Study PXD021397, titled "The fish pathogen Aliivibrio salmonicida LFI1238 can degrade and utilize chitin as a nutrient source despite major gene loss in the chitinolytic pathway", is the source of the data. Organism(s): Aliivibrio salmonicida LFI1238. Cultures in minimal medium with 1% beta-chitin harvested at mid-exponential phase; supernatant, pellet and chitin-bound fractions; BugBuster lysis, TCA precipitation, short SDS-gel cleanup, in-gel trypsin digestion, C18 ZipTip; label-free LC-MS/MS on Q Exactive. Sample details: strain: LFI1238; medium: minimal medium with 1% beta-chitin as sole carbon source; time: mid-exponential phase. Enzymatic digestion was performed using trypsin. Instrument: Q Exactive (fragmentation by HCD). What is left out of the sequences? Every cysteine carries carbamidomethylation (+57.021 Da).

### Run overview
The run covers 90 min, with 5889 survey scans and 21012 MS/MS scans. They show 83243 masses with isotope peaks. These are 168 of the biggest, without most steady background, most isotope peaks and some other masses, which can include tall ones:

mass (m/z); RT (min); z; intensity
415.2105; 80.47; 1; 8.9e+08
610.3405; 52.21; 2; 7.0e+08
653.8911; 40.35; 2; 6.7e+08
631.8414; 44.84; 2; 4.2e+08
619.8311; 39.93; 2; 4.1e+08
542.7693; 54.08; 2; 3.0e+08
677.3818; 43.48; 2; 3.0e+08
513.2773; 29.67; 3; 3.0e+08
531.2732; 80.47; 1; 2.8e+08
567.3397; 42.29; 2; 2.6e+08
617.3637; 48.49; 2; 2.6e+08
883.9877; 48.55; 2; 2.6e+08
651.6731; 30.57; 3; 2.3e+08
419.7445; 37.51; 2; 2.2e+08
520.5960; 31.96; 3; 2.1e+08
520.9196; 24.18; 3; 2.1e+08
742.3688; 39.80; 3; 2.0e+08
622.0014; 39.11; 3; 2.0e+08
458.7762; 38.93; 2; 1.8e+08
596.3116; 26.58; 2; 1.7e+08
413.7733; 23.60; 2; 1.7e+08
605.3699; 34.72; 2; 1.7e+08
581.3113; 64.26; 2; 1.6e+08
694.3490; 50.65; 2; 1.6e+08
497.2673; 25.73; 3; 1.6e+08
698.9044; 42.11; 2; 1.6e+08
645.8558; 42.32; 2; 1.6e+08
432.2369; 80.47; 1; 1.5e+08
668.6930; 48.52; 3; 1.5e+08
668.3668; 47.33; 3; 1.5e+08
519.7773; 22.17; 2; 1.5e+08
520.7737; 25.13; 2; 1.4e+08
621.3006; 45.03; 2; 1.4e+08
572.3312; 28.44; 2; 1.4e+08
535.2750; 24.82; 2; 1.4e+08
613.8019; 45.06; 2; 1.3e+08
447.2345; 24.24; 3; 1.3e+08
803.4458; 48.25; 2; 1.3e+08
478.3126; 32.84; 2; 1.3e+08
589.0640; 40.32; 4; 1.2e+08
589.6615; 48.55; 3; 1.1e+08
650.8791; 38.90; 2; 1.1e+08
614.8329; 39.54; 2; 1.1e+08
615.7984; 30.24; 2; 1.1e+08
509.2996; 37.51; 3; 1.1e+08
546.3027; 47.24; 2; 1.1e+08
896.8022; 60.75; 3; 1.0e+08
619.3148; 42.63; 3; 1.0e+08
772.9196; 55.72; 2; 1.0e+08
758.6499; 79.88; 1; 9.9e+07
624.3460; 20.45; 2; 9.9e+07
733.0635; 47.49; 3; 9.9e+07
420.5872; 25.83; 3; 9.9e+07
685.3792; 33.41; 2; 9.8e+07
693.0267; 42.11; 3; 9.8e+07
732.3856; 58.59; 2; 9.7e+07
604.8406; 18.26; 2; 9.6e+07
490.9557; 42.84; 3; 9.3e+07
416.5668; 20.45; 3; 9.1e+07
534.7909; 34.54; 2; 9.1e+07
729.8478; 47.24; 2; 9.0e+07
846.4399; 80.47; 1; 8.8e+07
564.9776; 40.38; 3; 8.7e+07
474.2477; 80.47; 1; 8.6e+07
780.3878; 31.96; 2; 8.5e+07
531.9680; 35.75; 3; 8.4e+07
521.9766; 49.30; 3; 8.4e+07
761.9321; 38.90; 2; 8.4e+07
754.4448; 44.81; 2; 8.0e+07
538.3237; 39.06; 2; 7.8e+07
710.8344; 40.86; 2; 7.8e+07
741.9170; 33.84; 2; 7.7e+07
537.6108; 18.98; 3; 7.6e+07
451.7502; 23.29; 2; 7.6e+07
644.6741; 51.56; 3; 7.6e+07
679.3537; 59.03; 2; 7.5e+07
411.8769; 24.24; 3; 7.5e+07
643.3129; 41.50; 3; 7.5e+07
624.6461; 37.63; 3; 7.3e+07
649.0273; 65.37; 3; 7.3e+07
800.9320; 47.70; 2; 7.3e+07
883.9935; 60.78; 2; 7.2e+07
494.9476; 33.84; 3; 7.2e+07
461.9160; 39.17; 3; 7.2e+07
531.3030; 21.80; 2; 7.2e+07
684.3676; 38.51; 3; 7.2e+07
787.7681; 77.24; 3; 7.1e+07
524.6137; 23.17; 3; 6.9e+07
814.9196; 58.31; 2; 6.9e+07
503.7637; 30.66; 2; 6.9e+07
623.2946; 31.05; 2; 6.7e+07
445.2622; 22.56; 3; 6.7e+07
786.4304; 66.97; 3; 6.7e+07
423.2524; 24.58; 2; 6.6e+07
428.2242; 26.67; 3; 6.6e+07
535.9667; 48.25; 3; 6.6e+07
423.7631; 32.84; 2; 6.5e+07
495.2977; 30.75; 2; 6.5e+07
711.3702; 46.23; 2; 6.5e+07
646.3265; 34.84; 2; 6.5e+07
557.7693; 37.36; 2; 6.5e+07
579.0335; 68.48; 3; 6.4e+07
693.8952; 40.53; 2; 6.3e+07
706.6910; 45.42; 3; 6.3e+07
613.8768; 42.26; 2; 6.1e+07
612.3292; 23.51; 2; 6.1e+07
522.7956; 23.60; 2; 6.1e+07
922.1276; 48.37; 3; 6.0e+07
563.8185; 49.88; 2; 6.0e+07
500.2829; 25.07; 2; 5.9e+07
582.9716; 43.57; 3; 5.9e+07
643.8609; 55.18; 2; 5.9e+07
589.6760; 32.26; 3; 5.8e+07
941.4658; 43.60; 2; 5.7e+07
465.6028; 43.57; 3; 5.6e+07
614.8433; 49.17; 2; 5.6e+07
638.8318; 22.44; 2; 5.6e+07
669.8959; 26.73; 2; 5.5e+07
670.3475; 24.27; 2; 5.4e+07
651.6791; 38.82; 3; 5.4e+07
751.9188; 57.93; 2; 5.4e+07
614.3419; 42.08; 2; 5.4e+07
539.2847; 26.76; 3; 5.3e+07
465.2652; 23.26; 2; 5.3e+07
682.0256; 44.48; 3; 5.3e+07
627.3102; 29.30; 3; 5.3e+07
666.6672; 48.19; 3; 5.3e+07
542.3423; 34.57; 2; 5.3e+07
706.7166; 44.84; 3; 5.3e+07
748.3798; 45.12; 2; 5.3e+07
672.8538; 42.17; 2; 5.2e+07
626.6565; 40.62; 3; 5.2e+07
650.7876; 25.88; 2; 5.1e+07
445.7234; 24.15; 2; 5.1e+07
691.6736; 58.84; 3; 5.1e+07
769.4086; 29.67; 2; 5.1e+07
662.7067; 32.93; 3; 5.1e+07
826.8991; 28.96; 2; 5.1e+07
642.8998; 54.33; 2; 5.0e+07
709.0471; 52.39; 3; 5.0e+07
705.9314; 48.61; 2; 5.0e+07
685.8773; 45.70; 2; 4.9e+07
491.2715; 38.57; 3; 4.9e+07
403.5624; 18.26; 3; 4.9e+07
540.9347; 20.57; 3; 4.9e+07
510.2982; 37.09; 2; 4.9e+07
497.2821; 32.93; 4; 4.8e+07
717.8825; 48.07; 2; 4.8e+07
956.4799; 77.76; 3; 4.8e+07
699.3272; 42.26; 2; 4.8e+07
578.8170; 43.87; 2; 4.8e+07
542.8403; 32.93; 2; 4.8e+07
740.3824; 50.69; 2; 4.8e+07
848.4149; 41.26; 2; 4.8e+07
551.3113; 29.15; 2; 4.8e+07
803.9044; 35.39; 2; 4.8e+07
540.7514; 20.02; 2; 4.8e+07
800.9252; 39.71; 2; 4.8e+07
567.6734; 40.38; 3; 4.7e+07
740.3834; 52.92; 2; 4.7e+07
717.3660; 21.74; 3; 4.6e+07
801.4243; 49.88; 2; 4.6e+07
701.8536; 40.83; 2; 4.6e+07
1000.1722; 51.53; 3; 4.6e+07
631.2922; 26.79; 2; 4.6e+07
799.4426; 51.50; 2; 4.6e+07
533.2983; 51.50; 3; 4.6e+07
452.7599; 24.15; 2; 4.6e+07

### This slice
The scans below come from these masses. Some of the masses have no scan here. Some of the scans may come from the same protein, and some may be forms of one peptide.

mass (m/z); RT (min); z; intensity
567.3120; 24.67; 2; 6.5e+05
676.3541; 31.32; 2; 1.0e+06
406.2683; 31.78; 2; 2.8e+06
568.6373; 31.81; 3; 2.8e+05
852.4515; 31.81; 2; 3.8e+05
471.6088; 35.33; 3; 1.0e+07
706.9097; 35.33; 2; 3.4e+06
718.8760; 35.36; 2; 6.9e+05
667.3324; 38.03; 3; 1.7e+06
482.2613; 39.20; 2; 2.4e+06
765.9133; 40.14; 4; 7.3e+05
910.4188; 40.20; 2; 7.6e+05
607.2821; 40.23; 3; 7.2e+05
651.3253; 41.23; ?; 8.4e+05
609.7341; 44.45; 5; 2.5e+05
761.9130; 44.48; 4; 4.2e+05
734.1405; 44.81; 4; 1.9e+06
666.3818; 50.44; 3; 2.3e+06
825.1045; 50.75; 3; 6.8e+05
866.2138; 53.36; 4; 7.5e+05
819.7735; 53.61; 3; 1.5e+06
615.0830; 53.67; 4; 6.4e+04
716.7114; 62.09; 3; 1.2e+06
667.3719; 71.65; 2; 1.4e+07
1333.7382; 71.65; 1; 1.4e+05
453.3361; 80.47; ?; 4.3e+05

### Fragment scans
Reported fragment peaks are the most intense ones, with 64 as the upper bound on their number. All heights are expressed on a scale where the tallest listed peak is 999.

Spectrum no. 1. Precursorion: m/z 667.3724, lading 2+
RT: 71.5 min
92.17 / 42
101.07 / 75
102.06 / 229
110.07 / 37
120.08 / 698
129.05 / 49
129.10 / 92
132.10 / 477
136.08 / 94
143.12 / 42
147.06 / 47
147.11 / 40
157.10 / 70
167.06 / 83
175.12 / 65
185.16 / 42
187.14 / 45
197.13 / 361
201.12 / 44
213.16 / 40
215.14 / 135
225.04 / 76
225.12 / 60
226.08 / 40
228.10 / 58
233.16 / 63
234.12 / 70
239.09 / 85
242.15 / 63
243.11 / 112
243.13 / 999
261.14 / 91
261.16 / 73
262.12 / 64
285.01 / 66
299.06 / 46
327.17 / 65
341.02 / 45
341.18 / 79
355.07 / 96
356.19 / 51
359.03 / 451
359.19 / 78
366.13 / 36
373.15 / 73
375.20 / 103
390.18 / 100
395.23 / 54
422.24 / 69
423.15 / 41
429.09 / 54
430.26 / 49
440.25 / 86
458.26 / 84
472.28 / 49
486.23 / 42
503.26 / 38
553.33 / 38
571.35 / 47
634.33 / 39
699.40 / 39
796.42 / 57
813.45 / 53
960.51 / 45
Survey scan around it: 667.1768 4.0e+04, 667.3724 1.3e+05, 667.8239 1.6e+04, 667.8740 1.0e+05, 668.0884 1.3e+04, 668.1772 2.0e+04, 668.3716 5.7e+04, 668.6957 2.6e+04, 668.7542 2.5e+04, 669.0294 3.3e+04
Peptide matches:
#1 VGSTLIQNFLEL [0.99]
From: Imidazole glycerol phosphate synthase subunit HisH (hisH, B6EJ91)
Labelled peaks:
243.13 y2-H2O
120.08 imm F
132.10 y1
197.13 TL-H2O internal
102.06 imm E
215.14 TL internal
243.11 QN internal
375.20 NFL internal
390.18 QNF internal
129.10 a2
261.14 y2
440.25 b5-H2O
458.26 b5
359.19 GSTL internal
101.07 imm Q
261.16 FL internal
234.12 NF-CO internal
157.10 b2
327.17 b4-H2O
262.12 NF internal
233.16 FL-CO internal
242.15 IQ internal
796.42 b8-NH3
813.45 b8
356.19 IQN internal
430.26 a5
571.35 b6
187.14 TL-CO internal
960.51 b9
699.40 b7
503.26 IQNF internal
553.33 b6-H2O

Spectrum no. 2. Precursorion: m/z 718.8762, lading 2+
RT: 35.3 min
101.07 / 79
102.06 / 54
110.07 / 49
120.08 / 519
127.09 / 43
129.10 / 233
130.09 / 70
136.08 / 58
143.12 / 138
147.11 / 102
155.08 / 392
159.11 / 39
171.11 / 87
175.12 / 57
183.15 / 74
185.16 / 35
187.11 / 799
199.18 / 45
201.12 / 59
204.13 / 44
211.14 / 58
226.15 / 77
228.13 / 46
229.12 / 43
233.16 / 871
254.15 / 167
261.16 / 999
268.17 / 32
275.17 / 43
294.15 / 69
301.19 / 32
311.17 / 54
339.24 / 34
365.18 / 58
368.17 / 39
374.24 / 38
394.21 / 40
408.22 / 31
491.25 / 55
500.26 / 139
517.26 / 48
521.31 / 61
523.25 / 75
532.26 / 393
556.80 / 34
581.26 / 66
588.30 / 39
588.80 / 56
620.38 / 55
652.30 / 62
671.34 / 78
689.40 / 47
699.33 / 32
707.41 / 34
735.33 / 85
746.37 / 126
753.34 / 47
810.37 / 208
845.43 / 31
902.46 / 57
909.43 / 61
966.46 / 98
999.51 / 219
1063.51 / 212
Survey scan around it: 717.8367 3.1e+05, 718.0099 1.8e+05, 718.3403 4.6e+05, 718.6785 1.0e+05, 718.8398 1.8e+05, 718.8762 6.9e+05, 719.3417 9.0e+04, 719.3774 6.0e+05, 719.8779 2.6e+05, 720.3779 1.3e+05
Peptide matches:
#1 LFLPGVGTASEAM[Oxidation]K [0.99]
From: Imidazole glycerol phosphate synthase subunit HisH (hisH, B6EJ91)
Labelled peaks:
261.16 b2
233.16 a2
120.08 imm F
532.26 y11^2
155.08 PG internal
129.10 y1-H2O
999.51 y11-CH4SO
1063.51 y11
810.37 y8
254.15 PGV internal
500.26 y11-CH4SO^2
746.37 y8-CH4SO
147.11 y1
966.46 y10
735.33 y7-H2O
523.25 y11-H2O^2
183.15 LP-CO internal
130.09 y1-NH3
294.15 y2
581.26 y5
652.30 y6
909.43 y9
211.14 LP internal
365.18 y3
902.46 y10-CH4SO
588.80 y12^2
311.17 PGVG internal
102.06 imm E
517.26 y5-CH4SO
753.34 y7
127.09 PG-CO internal
588.30 y6-CH4SO
368.17 y7-H2O^2
374.24 b3
556.80 y12-CH4SO^2
268.17 LPG internal
301.19 y3-CH4SO
845.43 y9-CH4SO

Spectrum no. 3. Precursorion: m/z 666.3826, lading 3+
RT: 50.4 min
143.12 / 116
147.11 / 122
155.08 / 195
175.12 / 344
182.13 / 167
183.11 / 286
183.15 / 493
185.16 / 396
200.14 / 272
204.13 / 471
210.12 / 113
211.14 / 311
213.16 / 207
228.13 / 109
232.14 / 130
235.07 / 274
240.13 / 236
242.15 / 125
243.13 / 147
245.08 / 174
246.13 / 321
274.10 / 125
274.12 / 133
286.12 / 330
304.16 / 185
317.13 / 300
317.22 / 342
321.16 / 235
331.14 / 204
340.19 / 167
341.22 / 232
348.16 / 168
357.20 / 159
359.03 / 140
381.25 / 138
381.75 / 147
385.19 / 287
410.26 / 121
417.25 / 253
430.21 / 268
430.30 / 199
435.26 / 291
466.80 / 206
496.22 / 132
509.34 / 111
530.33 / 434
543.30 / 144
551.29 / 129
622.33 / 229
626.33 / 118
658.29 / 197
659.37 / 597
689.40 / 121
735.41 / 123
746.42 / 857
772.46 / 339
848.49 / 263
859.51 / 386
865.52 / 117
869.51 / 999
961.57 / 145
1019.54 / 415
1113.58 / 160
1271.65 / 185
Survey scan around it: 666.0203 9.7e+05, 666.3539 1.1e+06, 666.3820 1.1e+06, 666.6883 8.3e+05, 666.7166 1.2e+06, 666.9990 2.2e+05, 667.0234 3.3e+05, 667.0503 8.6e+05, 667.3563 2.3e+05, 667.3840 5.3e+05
Peptide matches:
#1 QVEKPLLGICLGMQLLGK [0.99]
From: Imidazole glycerol phosphate synthase subunit HisH (hisH, B6EJ91)
Labelled peaks:
746.42 y7
204.13 y2
1019.54 y9
859.51 y8
317.22 y3
317.13 GMQ internal
200.14 a2
430.21 LGMQ internal
848.49 b8-NH3
331.14 GIC internal
430.30 y4
961.57 b9-NH3
381.25 PLLG internal
147.11 y1
689.40 y6
865.52 b8
210.12 b2-H2O
228.13 b2
Likely also present: VIQPGMVSADEPLELIER (3+), giving y1 175.12, b2 213.16, y2 304.16, b3 341.22, y3 417.25, y4 530.33, b6 626.33, y5 659.37, y6 772.46, y7 869.51, y9 1113.58, y11 1271.65

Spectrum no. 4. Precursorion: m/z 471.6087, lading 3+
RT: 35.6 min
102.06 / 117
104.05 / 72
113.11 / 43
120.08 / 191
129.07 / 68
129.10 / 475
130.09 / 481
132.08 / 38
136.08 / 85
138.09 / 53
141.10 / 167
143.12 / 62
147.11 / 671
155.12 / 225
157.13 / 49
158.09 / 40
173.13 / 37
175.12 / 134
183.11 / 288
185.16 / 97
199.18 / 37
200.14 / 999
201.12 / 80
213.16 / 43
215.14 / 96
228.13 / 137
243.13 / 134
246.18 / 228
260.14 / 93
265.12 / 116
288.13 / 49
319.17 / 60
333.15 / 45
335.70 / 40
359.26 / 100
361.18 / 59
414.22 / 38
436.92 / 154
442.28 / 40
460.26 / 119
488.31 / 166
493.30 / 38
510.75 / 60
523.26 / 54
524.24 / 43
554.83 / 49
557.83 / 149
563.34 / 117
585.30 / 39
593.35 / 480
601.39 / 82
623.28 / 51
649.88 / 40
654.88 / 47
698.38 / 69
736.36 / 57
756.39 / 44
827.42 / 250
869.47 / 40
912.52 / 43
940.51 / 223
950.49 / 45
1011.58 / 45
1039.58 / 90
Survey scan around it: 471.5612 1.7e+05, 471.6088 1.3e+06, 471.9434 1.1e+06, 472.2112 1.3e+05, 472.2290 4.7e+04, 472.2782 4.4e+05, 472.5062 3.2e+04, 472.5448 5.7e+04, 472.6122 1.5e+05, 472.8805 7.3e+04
Peptide matches:
#1 NLAERDLIELVK [0.99]
From: Imidazole glycerol phosphate synthase subunit HisH (hisH, B6EJ91)
Labelled peaks:
200.14 a2
147.11 y1
130.09 y1-NH3
593.35 y10^2
129.10 y1-H2O
246.18 y2
488.31 y4
557.83 y9^2
228.13 b2
243.13 IE internal
102.06 imm E
359.26 y3
185.16 LV-CO internal
215.14 IE-CO internal
601.39 y5
213.16 LV internal
649.88 y11^2
493.30 y8^2

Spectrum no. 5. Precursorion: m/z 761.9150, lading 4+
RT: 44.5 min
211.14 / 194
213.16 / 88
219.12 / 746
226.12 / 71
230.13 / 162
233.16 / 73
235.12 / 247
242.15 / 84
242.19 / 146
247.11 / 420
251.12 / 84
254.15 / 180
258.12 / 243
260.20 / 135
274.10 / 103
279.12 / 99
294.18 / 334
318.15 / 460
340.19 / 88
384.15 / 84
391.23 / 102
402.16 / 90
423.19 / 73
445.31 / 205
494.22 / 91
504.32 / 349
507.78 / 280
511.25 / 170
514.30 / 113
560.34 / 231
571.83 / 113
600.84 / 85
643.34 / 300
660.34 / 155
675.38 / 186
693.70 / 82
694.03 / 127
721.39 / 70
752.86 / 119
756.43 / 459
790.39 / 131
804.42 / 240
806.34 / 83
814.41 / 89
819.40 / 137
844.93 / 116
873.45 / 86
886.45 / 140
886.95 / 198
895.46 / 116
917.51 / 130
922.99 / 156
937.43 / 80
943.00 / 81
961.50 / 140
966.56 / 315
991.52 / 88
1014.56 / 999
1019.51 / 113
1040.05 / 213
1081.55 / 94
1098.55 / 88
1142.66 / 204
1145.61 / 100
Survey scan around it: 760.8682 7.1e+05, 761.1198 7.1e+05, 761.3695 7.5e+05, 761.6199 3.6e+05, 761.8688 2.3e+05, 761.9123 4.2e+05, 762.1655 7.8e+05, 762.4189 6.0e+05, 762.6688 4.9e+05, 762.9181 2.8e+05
Peptide matches:
#1 KLQTGDLPLPHMGWNTIKPIEGNPLFK [0.99]
From: Imidazole glycerol phosphate synthase subunit HisH (hisH, B6EJ91)
Labelled peaks:
1014.56 y9
756.43 b7
504.32 y4
294.18 y2
966.56 b9
643.34 b6
507.78 y9^2
235.12 PH internal
804.42 y7
1040.05 y18^2
1142.66 y10
886.95 b16-NH3^2
211.14 LP internal
675.38 y6
511.25 PIEGN internal
922.99 y16^2
242.19 b2
886.45 b16-H2O^2
917.51 y8
694.03 y18^3 iso1
844.93 b15^2
895.46 b16^2
571.83 y10^2
274.10 TGD internal
402.16 QTGD internal
340.19 PIE internal
991.52 y17^2
600.84 b11^2
242.15 LQ internal
693.70 y18^3
943.00 b17-H2O^2

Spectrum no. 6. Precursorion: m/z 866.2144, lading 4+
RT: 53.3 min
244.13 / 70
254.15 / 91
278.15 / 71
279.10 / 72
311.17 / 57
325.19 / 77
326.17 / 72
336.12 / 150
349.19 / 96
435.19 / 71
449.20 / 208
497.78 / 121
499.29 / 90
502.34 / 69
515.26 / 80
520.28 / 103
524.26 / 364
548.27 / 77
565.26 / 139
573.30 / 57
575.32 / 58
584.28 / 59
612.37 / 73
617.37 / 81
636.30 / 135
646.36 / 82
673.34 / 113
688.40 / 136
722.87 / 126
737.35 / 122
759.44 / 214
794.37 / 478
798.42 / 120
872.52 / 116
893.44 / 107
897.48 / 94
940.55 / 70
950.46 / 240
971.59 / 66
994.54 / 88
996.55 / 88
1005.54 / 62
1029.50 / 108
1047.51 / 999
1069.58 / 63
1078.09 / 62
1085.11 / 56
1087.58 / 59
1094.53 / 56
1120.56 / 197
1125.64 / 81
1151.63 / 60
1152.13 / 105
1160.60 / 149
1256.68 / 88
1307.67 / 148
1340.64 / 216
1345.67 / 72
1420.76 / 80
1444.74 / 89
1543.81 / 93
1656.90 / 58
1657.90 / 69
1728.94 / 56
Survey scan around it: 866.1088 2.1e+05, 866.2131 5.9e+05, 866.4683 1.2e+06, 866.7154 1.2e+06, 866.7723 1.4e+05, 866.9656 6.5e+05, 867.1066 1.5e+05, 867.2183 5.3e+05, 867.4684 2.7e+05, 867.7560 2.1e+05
Peptide matches:
#1 LGYDVTISRDPQVVLAADKLFLPGVGTASEAMK [0.99]
From: Imidazole glycerol phosphate synthase subunit HisH (hisH, B6EJ91)
Labelled peaks:
1047.51 y11
794.37 y8
524.26 y11^2
950.46 y10
449.20 b4
1120.56 b10
336.12 GYD internal
1160.60 y12
1307.67 y13
565.26 y5
636.30 y6
722.87 b13^2
737.35 y7
673.34 b12^2
1029.50 y11-H2O
893.44 y9
1152.13 b21^2 iso1
520.28 a5
349.19 y3
1543.81 b14
254.15 PGV internal
1444.74 b13
515.26 y11-H2O^2
1420.76 y14
325.19 PQV internal
548.27 b5
1345.67 b12
279.10 YD internal
278.15 y2
435.19 GYDV internal
244.13 DK internal
1657.90 b15 iso1
502.34 KLFL internal
1069.58 b20-NH3^2
1005.54 b9
1078.09 b20^2
1151.63 b21^2
1656.90 b15
311.17 PGVG internal
Likely also present: RANQLSQLTLMPLDAFYVEGSDK (3+), giving b7 798.42, b10 1125.64, b11 1256.68, y12 1340.64

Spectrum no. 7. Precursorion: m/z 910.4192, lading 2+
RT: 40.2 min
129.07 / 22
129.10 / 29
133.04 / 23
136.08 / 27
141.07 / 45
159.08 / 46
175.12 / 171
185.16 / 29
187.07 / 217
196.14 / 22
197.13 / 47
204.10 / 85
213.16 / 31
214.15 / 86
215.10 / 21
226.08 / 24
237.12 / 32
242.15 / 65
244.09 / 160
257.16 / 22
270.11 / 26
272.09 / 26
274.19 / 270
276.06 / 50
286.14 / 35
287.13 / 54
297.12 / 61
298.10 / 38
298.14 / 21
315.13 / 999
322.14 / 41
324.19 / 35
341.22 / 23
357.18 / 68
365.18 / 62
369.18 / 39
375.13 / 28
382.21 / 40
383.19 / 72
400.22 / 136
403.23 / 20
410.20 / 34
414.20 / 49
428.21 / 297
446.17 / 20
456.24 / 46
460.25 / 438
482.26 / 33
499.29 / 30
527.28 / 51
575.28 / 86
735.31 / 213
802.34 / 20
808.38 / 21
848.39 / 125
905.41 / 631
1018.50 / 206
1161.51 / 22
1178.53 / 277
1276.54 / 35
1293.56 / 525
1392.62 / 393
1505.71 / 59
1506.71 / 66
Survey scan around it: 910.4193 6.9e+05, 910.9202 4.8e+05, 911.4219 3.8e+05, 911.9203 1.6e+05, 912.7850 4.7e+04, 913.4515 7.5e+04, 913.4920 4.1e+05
Peptide matches:
#1 ADQIVDCLGLCDGEVR [0.99]
From: Imidazole glycerol phosphate synthase subunit HisH (hisH, B6EJ91)
Labelled peaks:
315.13 b3
905.41 y8
1293.56 y11
460.25 y4
1392.62 y12
428.21 b4
1178.53 y10
274.19 y2
187.07 b2
735.31 y6
1018.50 y9
175.12 y1
244.09 DQ internal
400.22 a4
848.39 y7
214.15 QI-CO internal
575.28 y5
357.18 DQI internal
1506.71 y13 iso1
242.15 QI internal
297.12 b3-H2O
1505.71 y13
287.13 a3
527.28 b5
276.06 DC internal
456.24 DQIV internal
159.08 a2
298.10 b3-NH3
1276.54 y11-NH3
286.14 GEV internal
410.20 b4-H2O
213.16 IV internal
499.29 a5
185.16 IV-CO internal
375.13 VDC internal
341.22 QIV internal
133.04 imm C(cam)
1161.51 y10-NH3
257.16 y2-NH3
215.10 VD internal
808.38 y14-H2O^2
802.34 b7
403.23 y3
446.17 DCLG internal

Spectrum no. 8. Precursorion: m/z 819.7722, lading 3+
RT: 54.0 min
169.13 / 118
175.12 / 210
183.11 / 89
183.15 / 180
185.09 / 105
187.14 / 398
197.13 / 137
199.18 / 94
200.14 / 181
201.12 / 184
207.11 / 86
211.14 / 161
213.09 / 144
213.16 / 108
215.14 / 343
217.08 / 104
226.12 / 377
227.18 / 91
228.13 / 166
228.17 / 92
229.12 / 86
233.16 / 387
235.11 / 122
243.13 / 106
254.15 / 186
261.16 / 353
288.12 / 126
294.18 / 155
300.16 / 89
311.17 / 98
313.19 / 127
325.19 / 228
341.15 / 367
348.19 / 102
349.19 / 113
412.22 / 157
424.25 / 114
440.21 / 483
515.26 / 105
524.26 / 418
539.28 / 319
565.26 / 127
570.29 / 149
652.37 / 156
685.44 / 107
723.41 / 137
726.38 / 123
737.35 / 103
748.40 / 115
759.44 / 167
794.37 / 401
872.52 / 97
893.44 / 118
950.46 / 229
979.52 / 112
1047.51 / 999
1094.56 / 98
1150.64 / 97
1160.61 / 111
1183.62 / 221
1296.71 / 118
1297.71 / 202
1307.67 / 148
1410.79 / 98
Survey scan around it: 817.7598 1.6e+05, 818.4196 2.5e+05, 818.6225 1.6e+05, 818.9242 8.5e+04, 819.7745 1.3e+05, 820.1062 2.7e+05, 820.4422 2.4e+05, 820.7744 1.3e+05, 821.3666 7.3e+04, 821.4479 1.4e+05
Relative to scan 6, this peptide measures about 1004.53 Da lighter. The peaks in common include that scan's y5, y7, y8, y9, y10, y11, y11^2 and y13. Shifted by that mass: that scan's b12 to 341.15 (b3 here), b13 to 440.21 (b4 here), b14 to 539.28 (b5 here), b15 to 652.37 (b6 here).
Peptide matches:
#1 DPQVVLAADKLFLPGVGTASEAMK [0.99]
From: Imidazole glycerol phosphate synthase subunit HisH (hisH, B6EJ91)
Labelled peaks:
1047.51 y11
440.21 b4
524.26 y11^2
794.37 y8
233.16 LF-CO internal
226.12 PQ internal
341.15 b3
261.16 LF internal
539.28 b5
950.46 y10
325.19 PQV internal
1297.71 b12
254.15 PGV internal
200.14 QV-CO internal
183.15 LP-CO internal
228.13 QV internal
211.14 LP internal
412.22 a4
652.37 b6
1307.67 y13
213.09 b2
723.41 b7
565.26 y5
288.12 ASE internal
893.44 y9
424.25 PQVV internal
349.19 y3
213.16 VL internal
185.09 a2
515.26 y11-H2O^2
217.08 SE internal
737.35 y7
311.17 PGVG internal
1410.79 b13
1150.64 b11

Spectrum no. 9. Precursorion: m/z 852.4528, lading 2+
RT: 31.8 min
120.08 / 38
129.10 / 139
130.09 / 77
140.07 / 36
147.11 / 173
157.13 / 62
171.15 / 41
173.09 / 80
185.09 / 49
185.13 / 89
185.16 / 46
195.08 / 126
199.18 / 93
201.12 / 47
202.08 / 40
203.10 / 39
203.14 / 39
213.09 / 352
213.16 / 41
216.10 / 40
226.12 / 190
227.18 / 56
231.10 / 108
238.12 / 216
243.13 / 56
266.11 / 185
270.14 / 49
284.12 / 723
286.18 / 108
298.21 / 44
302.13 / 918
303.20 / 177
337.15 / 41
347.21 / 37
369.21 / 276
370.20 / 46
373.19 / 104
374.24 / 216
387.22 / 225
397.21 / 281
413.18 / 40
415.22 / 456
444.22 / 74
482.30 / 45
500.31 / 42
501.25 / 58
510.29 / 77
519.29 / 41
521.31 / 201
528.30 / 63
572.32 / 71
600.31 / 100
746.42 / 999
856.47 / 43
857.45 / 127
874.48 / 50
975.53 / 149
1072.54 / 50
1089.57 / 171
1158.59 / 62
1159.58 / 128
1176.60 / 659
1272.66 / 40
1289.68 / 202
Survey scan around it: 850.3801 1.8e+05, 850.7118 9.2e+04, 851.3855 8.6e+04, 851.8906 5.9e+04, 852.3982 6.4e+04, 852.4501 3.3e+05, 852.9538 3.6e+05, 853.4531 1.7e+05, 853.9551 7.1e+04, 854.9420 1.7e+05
Peptide matches:
#1 ETALISNTQPQFAGVK [0.99]
From: Exported protein (VSAL_I0854, B6EHW2)
Labelled peaks:
746.42 y7
302.13 b3
284.12 b3-H2O
1176.60 y11
415.22 b4
213.09 b2-H2O
397.21 b4-H2O
387.22 a4
374.24 y4
1289.68 y12
521.31 y5
226.12 QP internal
303.20 y3
147.11 y1
1089.57 y10
975.53 y9
129.10 y1-H2O
1159.58 y11-NH3
857.45 y8-NH3
231.10 b2
286.18 y3-NH3
373.19 PQF internal
600.31 PQFAGV internal
199.18 LI-CO internal
185.13 AL internal
173.09 TA internal
130.09 y1-NH3
510.29 b5-H2O
444.22 PQFA internal
528.30 b5
1158.59 y11-H2O
157.13 AL-CO internal
501.25 QPQF internal
227.18 LI internal
1072.54 y10-NH3
874.48 y8
201.12 IS internal
298.21 ALI internal
500.31 a5
202.08 SN internal
216.10 NT internal
1272.66 y12-NH3
203.10 a2
120.08 imm F

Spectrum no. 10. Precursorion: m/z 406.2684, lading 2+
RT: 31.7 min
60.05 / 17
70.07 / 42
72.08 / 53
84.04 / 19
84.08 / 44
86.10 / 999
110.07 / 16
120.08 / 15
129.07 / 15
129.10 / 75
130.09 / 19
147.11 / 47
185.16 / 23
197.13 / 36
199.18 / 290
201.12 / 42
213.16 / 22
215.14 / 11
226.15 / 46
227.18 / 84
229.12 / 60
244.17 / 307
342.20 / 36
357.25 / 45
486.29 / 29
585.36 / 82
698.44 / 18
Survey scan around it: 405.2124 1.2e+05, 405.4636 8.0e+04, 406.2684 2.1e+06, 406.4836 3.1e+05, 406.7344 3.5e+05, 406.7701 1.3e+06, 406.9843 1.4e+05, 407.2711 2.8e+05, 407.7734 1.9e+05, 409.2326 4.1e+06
Peptide matches:
#1 LLVELPK [0.99]
From: Exported protein (VSAL_I0854, B6EHW2)
Labelled peaks:
86.10 imm L/I
244.17 y2
199.18 a2
227.18 b2
585.36 y5
129.10 y1-H2O
229.12 VE internal
72.08 imm V
147.11 y1
226.15 y2-H2O
357.25 y3
84.08 imm K-NH3
70.07 imm P
201.12 VE-CO internal
342.20 LVE internal
486.29 y4
185.16 LV-CO internal
213.16 LV internal
84.04 imm E-H2O
130.09 y1-NH3
698.44 y6

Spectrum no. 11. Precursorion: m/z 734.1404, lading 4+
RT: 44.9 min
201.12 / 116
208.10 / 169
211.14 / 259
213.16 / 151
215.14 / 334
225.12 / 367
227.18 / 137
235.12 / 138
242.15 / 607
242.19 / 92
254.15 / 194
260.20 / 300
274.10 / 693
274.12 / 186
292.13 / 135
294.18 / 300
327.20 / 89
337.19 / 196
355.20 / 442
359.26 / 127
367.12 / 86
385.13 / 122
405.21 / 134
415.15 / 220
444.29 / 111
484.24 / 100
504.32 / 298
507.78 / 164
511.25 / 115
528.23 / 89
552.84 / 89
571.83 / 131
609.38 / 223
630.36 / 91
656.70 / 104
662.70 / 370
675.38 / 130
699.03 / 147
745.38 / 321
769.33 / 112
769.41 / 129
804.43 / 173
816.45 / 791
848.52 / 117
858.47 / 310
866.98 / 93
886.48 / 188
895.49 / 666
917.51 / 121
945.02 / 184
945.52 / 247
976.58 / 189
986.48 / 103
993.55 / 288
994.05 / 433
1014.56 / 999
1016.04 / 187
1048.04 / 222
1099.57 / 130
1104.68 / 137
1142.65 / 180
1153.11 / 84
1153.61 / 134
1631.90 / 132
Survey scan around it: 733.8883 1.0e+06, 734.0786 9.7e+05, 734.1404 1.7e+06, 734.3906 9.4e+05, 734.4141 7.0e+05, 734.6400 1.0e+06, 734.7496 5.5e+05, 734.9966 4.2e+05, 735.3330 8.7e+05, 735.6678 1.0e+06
Peptide matches:
#1 LQTGDLPLPHM[Oxidation]GWNTIKPIEGNPLFK picked at isotope +1 [0.70]
#2 LQTGDLPLPHMGW[Oxidation]NTIKPIEGNPLFK picked at isotope +1 [0.15]
From: Imidazole glycerol phosphate synthase subunit HisH (hisH, B6EJ91)
Labelled peaks, assuming the first:
1014.56 y9
274.10 TGD internal
242.15 b2
225.12 b2-NH3
294.18 y2
504.32 y4
1048.04 y18^2
1016.04 y18-CH4SO^2
1142.65 y10
804.43 y7
507.78 y9^2
699.03 y18^3
1153.61 y20^2 iso1
571.83 y10^2
675.38 y6
917.51 y8
511.25 PIEGN internal
1153.11 y20^2

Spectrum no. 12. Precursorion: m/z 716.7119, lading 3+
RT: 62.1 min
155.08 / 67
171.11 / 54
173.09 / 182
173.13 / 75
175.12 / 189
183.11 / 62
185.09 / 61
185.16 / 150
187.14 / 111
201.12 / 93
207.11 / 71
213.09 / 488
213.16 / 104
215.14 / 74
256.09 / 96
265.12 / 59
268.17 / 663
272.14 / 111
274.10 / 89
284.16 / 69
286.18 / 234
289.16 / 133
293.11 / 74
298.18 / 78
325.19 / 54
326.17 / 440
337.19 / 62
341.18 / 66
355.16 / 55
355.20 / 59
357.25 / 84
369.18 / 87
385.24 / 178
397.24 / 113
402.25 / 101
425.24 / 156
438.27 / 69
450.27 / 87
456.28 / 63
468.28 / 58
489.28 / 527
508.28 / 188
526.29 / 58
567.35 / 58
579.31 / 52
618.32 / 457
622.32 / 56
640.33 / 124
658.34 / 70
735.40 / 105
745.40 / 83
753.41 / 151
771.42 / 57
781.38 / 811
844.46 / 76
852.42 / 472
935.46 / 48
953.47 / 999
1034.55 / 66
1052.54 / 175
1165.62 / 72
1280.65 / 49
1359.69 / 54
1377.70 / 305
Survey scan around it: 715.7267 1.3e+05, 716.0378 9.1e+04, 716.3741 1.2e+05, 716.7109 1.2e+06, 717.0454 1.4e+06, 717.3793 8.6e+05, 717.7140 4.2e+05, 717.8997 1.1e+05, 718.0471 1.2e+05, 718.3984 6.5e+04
Peptide matches:
#1 ATIVADSIPDLVTAYESLNR [0.99]
From: Exported protein (VSAL_I0854, B6EHW2)
Labelled peaks:
953.47 y8
781.38 y6
268.17 b3-H2O
489.28 y4
213.09 PD internal
852.42 y7
618.32 y5
326.17 IPD internal
1377.70 y12
286.18 b3
175.12 y1
173.09 b2
385.24 b4
1052.54 y9
425.24 PDLV internal
753.41 b8-H2O
185.16 IV-CO internal
289.16 y2
640.33 b7-H2O
272.14 y2-NH3
187.14 TI-CO internal
213.16 IV internal
402.25 y3
256.09 ADS-H2O internal
201.12 SI internal
274.10 ADS internal
357.25 a4
298.18 SIP internal
173.13 SI-CO internal
215.14 TI internal
293.11 YE internal
1165.62 y10
658.34 b7
438.27 b5-H2O
155.08 b2-H2O
456.28 b5
183.11 SI-H2O internal
185.09 PD-CO internal
265.12 YE-CO internal
526.29 PDLVT internal
771.42 b8
1359.69 y12-H2O
171.11 VA internal
1280.65 y11
935.46 y8-H2O

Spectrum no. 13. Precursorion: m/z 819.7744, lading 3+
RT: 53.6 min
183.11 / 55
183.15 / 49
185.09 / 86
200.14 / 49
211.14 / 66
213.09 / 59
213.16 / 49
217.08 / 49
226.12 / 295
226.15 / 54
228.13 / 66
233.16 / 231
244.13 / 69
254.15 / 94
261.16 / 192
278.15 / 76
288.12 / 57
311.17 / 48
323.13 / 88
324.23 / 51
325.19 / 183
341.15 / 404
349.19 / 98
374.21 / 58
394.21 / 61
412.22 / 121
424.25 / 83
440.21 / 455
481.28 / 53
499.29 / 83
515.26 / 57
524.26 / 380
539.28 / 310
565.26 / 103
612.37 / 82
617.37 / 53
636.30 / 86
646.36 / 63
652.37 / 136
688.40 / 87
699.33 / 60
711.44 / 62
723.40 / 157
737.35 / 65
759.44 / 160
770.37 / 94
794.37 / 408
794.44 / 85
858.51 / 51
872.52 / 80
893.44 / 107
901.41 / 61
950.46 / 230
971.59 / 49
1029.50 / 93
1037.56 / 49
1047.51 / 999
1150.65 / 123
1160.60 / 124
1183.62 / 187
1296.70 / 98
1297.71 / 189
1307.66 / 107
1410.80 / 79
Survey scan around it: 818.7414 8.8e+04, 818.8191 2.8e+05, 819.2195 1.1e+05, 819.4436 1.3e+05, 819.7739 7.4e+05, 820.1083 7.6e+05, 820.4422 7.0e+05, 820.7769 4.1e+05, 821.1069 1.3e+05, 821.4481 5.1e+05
The same precursor as scan 8 and at about the same time. Shared peaks include scan 8's y5, y7, y8, y9, y10, y11, y11^2 and y13.
Peptide matches:
#1 DPQVVLAADKLFLPGVGTASEAMK [0.99]
From: Imidazole glycerol phosphate synthase subunit HisH (hisH, B6EJ91)
Labelled peaks:
1047.51 y11
440.21 b4
794.37 y8
341.15 b3
524.26 y11^2
539.28 b5
226.12 PQ internal
233.16 LF-CO internal
950.46 y10
261.16 LF internal
1297.71 b12
325.19 PQV internal
723.40 b7
652.37 b6
1160.60 y12
1150.65 b11
412.22 a4
893.44 y9
1307.66 y13
565.26 y5
349.19 y3
254.15 PGV internal
1029.50 y11-H2O
323.13 b3-H2O
636.30 y6
185.09 a2
794.44 b8
424.25 PQVV internal
1410.80 b13
278.15 y2
244.13 DK internal
211.14 LP internal
228.13 QV internal
737.35 y7
213.09 b2
515.26 y11-H2O^2
288.12 ASE internal
1037.56 b10
217.08 SE internal
213.16 VL internal
200.14 QV-CO internal
183.15 LP-CO internal
311.17 PGVG internal

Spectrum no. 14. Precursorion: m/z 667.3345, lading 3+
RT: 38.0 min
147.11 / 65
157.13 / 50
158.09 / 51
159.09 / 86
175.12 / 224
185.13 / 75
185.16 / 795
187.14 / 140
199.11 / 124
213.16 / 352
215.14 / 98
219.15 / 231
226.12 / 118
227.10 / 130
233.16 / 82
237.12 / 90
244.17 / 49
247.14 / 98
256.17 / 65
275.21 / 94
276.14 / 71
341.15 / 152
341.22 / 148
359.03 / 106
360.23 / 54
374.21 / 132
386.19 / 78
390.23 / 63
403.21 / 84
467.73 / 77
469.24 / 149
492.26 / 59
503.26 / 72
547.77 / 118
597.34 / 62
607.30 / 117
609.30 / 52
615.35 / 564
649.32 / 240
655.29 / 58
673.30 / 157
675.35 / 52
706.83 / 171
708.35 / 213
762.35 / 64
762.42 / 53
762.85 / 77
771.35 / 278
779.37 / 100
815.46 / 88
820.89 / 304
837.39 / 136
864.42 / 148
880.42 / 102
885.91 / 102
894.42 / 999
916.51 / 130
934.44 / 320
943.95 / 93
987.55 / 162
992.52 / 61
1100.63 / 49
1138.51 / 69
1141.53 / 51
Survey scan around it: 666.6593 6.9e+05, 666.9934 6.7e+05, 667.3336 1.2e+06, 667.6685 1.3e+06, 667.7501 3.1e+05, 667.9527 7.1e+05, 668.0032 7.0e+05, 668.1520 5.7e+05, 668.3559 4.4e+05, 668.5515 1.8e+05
Peptide matches:
#1 LVFVEDRNFTEFEQAR [0.99]
From: Exported protein (VSAL_I0854, B6EHW2)
Labelled peaks:
894.42 y14^2
185.16 a2
213.16 b2
820.89 y13^2
771.35 y12^2
649.32 y10^2
219.15 VF-CO internal
175.12 y1
706.83 y11^2
374.21 y3
885.91 y14-NH3^2
880.42 y7
779.37 y6
247.14 VF internal
943.95 y15^2
503.26 y4
360.23 b3
1141.53 y9
158.09 y1-NH3

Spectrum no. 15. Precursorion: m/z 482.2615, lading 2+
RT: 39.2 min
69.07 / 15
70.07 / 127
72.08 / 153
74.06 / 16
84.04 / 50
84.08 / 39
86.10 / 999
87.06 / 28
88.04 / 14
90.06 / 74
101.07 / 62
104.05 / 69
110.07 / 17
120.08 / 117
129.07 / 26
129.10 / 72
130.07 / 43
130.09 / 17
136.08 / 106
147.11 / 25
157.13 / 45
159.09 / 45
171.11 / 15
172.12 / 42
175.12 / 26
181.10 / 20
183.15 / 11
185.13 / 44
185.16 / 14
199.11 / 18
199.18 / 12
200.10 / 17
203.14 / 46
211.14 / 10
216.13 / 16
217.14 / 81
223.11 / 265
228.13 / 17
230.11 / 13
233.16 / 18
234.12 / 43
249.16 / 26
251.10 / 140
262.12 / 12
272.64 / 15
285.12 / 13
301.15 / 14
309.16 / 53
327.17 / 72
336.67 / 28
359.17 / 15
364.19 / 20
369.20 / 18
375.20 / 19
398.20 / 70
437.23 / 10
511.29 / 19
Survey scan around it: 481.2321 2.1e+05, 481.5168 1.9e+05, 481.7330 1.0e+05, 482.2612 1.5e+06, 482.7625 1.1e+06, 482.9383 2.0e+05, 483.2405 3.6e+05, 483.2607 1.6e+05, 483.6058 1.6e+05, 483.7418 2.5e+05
Peptide matches:
#1 SYLPTQALA [0.95]
From: Exported protein (VSAL_I0854, B6EHW2)
Labelled peaks:
86.10 imm L/I
223.11 a2
251.10 b2
70.07 imm P
136.08 imm Y
90.06 y1
327.17 PTQ internal
398.20 PTQA internal
101.07 imm Q
309.16 PTQ-H2O internal
84.04 imm Q-NH3
203.14 y2
185.13 y2-H2O
181.10 PT-H2O internal
364.19 b3
511.29 PTQAL internal
199.11 PT internal
200.10 QA internal
74.06 imm T
171.11 PT-CO internal
301.15 TQA internal
230.11 TQ internal
183.15 LP-CO internal
211.14 LP internal

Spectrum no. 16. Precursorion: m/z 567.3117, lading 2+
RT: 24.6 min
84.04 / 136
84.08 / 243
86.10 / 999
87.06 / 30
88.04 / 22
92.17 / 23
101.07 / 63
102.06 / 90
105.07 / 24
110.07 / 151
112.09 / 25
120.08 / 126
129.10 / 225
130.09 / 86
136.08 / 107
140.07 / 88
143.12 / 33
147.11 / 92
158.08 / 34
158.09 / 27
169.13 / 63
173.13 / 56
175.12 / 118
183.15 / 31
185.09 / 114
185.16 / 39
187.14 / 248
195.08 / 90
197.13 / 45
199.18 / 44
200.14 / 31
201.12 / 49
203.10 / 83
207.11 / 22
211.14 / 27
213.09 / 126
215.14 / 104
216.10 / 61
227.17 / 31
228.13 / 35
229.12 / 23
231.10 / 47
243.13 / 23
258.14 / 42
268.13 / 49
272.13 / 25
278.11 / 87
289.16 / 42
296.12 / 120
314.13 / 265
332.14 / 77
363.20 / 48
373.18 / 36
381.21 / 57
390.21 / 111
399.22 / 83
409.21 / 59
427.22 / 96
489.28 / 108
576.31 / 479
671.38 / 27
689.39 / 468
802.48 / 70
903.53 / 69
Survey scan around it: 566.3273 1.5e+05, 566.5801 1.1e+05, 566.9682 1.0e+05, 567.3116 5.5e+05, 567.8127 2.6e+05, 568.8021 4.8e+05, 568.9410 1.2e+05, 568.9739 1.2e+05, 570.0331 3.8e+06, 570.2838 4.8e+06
Peptide matches:
#1 ETTILSVTNR [0.99]
From: Exported protein (VSAL_I0854, B6EHW2)
Labelled peaks:
86.10 imm L/I
576.31 y5
689.39 y6
314.13 b3-H2O
187.14 TI-CO internal
84.04 imm E-H2O
213.09 b2-H2O
175.12 y1
390.21 y3
489.28 y4
215.14 TI internal
427.22 b4-H2O
102.06 a1
203.10 a2
332.14 b3
802.48 y7
903.53 y8
216.10 TN internal
173.13 LS-CO internal
201.12 LS internal
231.10 b2
197.13 TI-H2O internal
199.18 IL-CO internal
289.16 y2
373.18 y3-NH3
227.17 IL internal
87.06 imm N
158.09 y1-NH3
671.38 y6-H2O
272.13 y2-NH3
112.09 imm R-NH3

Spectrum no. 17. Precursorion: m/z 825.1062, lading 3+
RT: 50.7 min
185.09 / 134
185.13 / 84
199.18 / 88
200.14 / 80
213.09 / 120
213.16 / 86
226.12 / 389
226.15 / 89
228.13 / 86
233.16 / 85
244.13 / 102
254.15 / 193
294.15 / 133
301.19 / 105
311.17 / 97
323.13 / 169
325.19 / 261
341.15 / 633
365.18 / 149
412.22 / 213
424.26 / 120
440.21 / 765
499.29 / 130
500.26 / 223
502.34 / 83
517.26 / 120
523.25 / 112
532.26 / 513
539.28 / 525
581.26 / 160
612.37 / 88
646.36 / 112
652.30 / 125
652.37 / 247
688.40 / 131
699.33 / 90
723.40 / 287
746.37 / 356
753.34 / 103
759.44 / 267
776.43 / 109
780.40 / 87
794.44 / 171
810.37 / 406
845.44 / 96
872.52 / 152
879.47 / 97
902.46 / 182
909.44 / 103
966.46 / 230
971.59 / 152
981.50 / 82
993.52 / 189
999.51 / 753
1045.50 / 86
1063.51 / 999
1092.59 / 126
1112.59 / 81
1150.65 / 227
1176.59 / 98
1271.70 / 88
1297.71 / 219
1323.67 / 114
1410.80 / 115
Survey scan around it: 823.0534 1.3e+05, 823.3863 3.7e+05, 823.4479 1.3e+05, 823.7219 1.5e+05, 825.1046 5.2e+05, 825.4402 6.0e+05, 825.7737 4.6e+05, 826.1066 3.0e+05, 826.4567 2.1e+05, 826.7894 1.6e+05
Against scan 13, this peptide measures about 16.00 Da heavier. The peaks in common include that scan's b4, b5, b6, b7, b8, b11, b12 and b13. Moved by the same mass: scan 13's y2 to 294.15, y3 to 365.18, y5 to 581.26, y6 to 652.30, y7 to 753.34.
Peptide matches:
#1 DPQVVLAADKLFLPGVGTASEAM[Oxidation]K [0.99]
From: Imidazole glycerol phosphate synthase subunit HisH (hisH, B6EJ91)
Labelled peaks:
1063.51 y11
440.21 b4
999.51 y11-CH4SO
341.15 b3
539.28 b5
532.26 y11^2
810.37 y8
226.12 PQ internal
746.37 y8-CH4SO
723.40 b7
325.19 PQV internal
652.37 b6
966.46 y10
1150.65 b11
500.26 y11-CH4SO^2
1297.71 b12
412.22 a4
254.15 PGV internal
902.46 y10-CH4SO
794.44 b8
323.13 b3-H2O
581.26 y5
365.18 y3
185.09 a2
294.15 y2
652.30 y6
213.09 b2
424.26 PQVV internal
517.26 y5-CH4SO
1410.80 b13
1323.67 y13
523.25 y11-H2O^2
776.43 b8-H2O
301.19 y3-CH4SO
909.44 y9
753.34 y7
244.13 DK internal
1176.59 y12
311.17 PGVG internal
845.44 y9-CH4SO
1045.50 y11-H2O
213.16 VL internal
228.13 QV internal
185.13 LA internal
502.34 KLFL internal
1112.59 y12-CH4SO
200.14 QV-CO internal

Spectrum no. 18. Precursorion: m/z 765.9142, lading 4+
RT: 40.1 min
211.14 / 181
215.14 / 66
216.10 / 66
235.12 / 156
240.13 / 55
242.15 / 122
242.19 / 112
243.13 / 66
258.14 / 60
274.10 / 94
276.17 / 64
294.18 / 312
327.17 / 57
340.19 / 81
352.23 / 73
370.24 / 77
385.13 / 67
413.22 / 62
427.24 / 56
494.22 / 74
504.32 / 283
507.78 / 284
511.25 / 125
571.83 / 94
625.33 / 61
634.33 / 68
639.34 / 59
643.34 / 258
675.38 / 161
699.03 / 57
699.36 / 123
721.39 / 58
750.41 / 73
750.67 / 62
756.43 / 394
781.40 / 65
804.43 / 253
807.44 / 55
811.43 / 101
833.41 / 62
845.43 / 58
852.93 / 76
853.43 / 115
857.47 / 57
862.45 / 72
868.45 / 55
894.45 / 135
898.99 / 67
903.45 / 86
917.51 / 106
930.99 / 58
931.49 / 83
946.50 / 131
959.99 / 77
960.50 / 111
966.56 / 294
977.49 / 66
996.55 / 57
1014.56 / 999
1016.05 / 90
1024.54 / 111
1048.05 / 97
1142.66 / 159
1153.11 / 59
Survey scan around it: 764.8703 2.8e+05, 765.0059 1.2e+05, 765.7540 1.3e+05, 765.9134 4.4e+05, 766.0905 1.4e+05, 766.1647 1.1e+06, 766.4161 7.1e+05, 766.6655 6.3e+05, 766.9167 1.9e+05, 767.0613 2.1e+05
Compared with scan 5, this peptide measures about 16.00 Da heavier. The peaks in common include that scan's y4, y6, y7, y8, y9, y9^2, y10 and y10^2. Shifted by that mass, divided by the ion's charge: scan 5's b15^2 to 852.93, b16^2 to 903.45, y16^2 to 930.99, y18^2 to 1048.05, y18^3 to 699.03.
Peptide matches:
#1 KLQTGDLPLPHM[Oxidation]GWNTIKPIEGNPLFK [0.99]
From: Imidazole glycerol phosphate synthase subunit HisH (hisH, B6EJ91)
Labelled peaks:
1014.56 y9
756.43 b7
294.18 y2
966.56 b9
507.78 y9^2
504.32 y4
643.34 b6
804.43 y7
211.14 LP internal
675.38 y6
1142.66 y10
235.12 PH internal
894.45 b16-H2O^2
511.25 PIEGN internal
699.36 y18^3 iso1
242.15 LQ internal
853.43 b15^2 iso1
242.19 b2
960.50 b17^2 iso1
917.51 y8
1048.05 y18^2
571.83 y10^2
274.10 TGD internal
1016.05 y18-CH4SO^2
903.45 b16^2
931.49 y16^2 iso1
340.19 PIE internal
370.24 b3
959.99 b17^2
852.93 b15^2
352.23 b3-H2O
898.99 y16-CH4SO^2
215.14 TI internal
216.10 NT internal
243.13 IE internal
276.17 y2-H2O
625.33 b6-H2O
1153.11 y20^2
930.99 y16^2
699.03 y18^3
996.55 y9-H2O
857.47 y15^2
427.24 b8^2

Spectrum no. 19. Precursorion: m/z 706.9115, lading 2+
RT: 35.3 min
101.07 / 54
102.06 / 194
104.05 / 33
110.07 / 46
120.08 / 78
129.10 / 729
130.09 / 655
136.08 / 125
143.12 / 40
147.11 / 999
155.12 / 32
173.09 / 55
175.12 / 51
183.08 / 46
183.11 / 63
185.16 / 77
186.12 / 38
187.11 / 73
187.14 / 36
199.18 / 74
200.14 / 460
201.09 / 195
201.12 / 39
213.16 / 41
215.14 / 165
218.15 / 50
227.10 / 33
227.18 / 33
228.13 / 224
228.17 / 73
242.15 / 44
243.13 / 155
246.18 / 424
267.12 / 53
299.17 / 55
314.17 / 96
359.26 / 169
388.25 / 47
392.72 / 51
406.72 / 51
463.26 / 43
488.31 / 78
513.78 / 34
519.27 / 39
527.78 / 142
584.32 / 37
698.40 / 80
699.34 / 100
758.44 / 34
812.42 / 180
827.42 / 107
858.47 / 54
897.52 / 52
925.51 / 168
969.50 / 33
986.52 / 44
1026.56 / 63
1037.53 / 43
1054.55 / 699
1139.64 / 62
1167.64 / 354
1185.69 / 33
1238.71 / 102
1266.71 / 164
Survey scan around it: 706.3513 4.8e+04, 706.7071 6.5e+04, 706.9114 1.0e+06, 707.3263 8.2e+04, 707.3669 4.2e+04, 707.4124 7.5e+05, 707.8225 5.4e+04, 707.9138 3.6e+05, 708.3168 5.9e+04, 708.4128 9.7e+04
The same neutral mass as scan 4, in a different charge state and at about the same time. Shared peaks include that scan's b2, y1, y2, y3 and y4.
Peptide matches:
#1 NLAERDLIELVK [0.99]
From: Imidazole glycerol phosphate synthase subunit HisH (hisH, B6EJ91)
Labelled peaks:
147.11 y1
129.10 y1-H2O
1054.55 b9
130.09 y1-NH3
200.14 a2
246.18 y2
1167.64 b10
228.13 b2
102.06 imm E
812.42 b7
359.26 y3
925.51 b8
215.14 IE-CO internal
1266.71 b11
243.13 IE internal
527.78 b9^2
1238.71 a11
699.34 b6
698.40 precursor-NH3^2
488.31 y4
185.16 LV-CO internal
199.18 LI-CO internal
228.17 y2-H2O
1026.56 a9
1139.64 a10
299.17 b3
897.52 a8
406.72 b7^2
1037.53 b9-NH3
463.26 b8^2
213.16 LV internal
519.27 b9-NH3^2
584.32 b5
227.18 LI internal
1185.69 y10
Likely also present: EALIQNIQDGIAK (2+), giving b2 201.09, y2 218.15, b3 314.17, y4 388.25, y8 858.47, y9 986.52

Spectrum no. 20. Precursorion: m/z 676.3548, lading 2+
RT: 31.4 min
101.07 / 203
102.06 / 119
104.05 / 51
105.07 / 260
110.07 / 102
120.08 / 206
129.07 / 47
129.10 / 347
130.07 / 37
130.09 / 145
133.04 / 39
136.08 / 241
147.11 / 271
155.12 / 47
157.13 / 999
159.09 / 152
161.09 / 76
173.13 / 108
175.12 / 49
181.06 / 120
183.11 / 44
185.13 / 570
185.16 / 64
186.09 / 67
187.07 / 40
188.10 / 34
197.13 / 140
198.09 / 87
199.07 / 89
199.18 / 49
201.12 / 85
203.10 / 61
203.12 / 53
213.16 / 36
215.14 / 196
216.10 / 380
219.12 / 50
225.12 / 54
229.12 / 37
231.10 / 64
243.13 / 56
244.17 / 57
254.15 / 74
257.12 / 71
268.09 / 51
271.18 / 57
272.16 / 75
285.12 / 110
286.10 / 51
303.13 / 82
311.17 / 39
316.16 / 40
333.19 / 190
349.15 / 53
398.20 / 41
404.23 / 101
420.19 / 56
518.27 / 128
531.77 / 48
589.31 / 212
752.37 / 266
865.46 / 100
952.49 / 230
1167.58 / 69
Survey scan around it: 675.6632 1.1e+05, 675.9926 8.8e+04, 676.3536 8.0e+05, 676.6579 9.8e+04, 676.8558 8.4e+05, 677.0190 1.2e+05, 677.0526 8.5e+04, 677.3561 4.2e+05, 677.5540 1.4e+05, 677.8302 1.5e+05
Peptide matches:
#1 ALSQSLYANAWK [0.99]
From: Exported protein (VSAL_I0854, B6EHW2)
Labelled peaks:
157.13 a2
185.13 b2
216.10 SQ internal
129.10 y1-H2O
147.11 y1
752.37 y6
136.08 imm Y
952.49 y8
589.31 y5
101.07 imm Q
333.19 y2
159.09 imm W
130.09 y1-NH3
518.27 y4
285.12 SQS-H2O internal
173.13 LS-CO internal
404.23 y3
865.46 y7
198.09 SQ-H2O internal
201.12 LS internal
303.13 SQS internal
272.16 b3
254.15 b3-H2O
257.12 ANA internal
1167.58 y10
186.09 AN internal
244.17 a3
420.19 YANA internal
349.15 YAN internal
531.77 y9-H2O^2
183.11 LS-H2O internal
316.16 y2-NH3
188.10 SQ-CO internal

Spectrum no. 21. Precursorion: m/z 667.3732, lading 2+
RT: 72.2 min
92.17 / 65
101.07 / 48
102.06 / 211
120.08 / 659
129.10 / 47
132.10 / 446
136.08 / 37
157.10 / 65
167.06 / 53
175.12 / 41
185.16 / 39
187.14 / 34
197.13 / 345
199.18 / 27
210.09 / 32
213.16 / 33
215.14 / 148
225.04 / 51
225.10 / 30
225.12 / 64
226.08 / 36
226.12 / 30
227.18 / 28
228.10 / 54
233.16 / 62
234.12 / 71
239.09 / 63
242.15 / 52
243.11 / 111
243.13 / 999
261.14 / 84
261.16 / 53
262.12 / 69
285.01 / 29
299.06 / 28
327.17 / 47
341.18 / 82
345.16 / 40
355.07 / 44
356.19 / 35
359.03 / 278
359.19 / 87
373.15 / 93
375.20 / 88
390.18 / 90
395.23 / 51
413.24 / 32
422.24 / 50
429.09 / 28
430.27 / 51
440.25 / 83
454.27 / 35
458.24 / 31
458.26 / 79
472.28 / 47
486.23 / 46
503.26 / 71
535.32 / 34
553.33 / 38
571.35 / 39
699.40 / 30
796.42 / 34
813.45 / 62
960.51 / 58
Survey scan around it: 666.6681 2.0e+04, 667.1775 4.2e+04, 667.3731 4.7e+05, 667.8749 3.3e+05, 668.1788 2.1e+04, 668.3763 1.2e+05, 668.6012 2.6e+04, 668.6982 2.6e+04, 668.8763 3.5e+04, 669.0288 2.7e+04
Same precursor as scan 1. Recurring here: scan 1's b2, b5, b6, b7, b8, b9, y1 and y2.
Peptide matches:
#1 VGSTLIQNFLEL [0.99]
From: Imidazole glycerol phosphate synthase subunit HisH (hisH, B6EJ91)
Labelled peaks:
243.13 y2-H2O
120.08 imm F
132.10 y1
197.13 TL-H2O internal
102.06 imm E
215.14 TL internal
243.11 QN internal
390.18 QNF internal
375.20 NFL internal
359.19 GSTL internal
261.14 y2
440.25 b5-H2O
458.26 b5
503.26 IQNF internal
234.12 NF-CO internal
262.12 NF internal
157.10 b2
233.16 FL-CO internal
813.45 b8
960.51 b9
261.16 FL internal
242.15 IQ internal
430.27 a5
101.07 imm Q
327.17 b4-H2O
129.10 a2
571.35 b6
553.33 b6-H2O
356.19 IQN internal
187.14 TL-CO internal
796.42 b8-NH3
226.12 b3-H2O
699.40 b7
227.18 LI internal
199.18 LI-CO internal

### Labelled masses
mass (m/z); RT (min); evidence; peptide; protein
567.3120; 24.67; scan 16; ETTILSVTNR; Exported protein (B6EHW2)
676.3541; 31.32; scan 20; ALSQSLYANAWK; Exported protein (B6EHW2)
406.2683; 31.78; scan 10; LLVELPK; Exported protein (B6EHW2)
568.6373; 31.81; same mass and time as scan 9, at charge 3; ETALISNTQPQFAGVK; Exported protein (B6EHW2)
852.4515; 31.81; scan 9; ETALISNTQPQFAGVK; Exported protein (B6EHW2)
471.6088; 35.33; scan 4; NLAERDLIELVK; hisH
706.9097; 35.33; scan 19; NLAERDLIELVK; hisH
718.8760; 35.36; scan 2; LFLPGVGTASEAM[Oxidation]K; hisH
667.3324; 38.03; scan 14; LVFVEDRNFTEFEQAR; Exported protein (B6EHW2)
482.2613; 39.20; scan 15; SYLPTQALA; Exported protein (B6EHW2)
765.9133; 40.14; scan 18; KLQTGDLPLPHM[Oxidation]GWNTIKPIEGNPLFK; hisH
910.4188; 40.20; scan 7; ADQIVDCLGLCDGEVR; hisH
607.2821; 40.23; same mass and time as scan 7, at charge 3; ADQIVDCLGLCDGEVR; hisH
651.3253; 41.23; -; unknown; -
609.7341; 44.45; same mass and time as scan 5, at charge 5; KLQTGDLPLPHMGWNTIKPIEGNPLFK; hisH
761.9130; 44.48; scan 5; KLQTGDLPLPHMGWNTIKPIEGNPLFK; hisH
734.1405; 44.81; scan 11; LQTGDLPLPHM[Oxidation]GWNTIKPIEGNPLFK picked at isotope +1 (site uncertain); hisH
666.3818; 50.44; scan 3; QVEKPLLGICLGMQLLGK; hisH
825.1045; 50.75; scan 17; DPQVVLAADKLFLPGVGTASEAM[Oxidation]K; hisH
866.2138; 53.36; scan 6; LGYDVTISRDPQVVLAADKLFLPGVGTASEAMK; hisH
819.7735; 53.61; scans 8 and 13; DPQVVLAADKLFLPGVGTASEAMK; hisH
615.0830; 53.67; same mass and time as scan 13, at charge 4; DPQVVLAADKLFLPGVGTASEAMK; hisH
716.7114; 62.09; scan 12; ATIVADSIPDLVTAYESLNR; Exported protein (B6EHW2)
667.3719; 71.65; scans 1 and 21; VGSTLIQNFLEL; hisH
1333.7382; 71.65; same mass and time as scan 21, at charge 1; VGSTLIQNFLEL; hisH
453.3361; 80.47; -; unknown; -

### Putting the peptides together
- Scans 1, 2, 3, 4, 5, 6, 7, 8, 11, 13, 17, 18, 19 and 21: 9 peptides of Imidazole glycerol phosphate synthase subunit HisH (hisH, B6EJ91). These scans cover residues 26-88, 97-139 and 193-204 of its 204 residues.
- Scans 9, 10, 12, 14, 15, 16 and 20: 7 peptides of Exported protein (VSAL_I0854, B6EHW2). These scans cover residues 90-105, 131-160, 174-180, 215-230 and 236-256 of its 256 residues.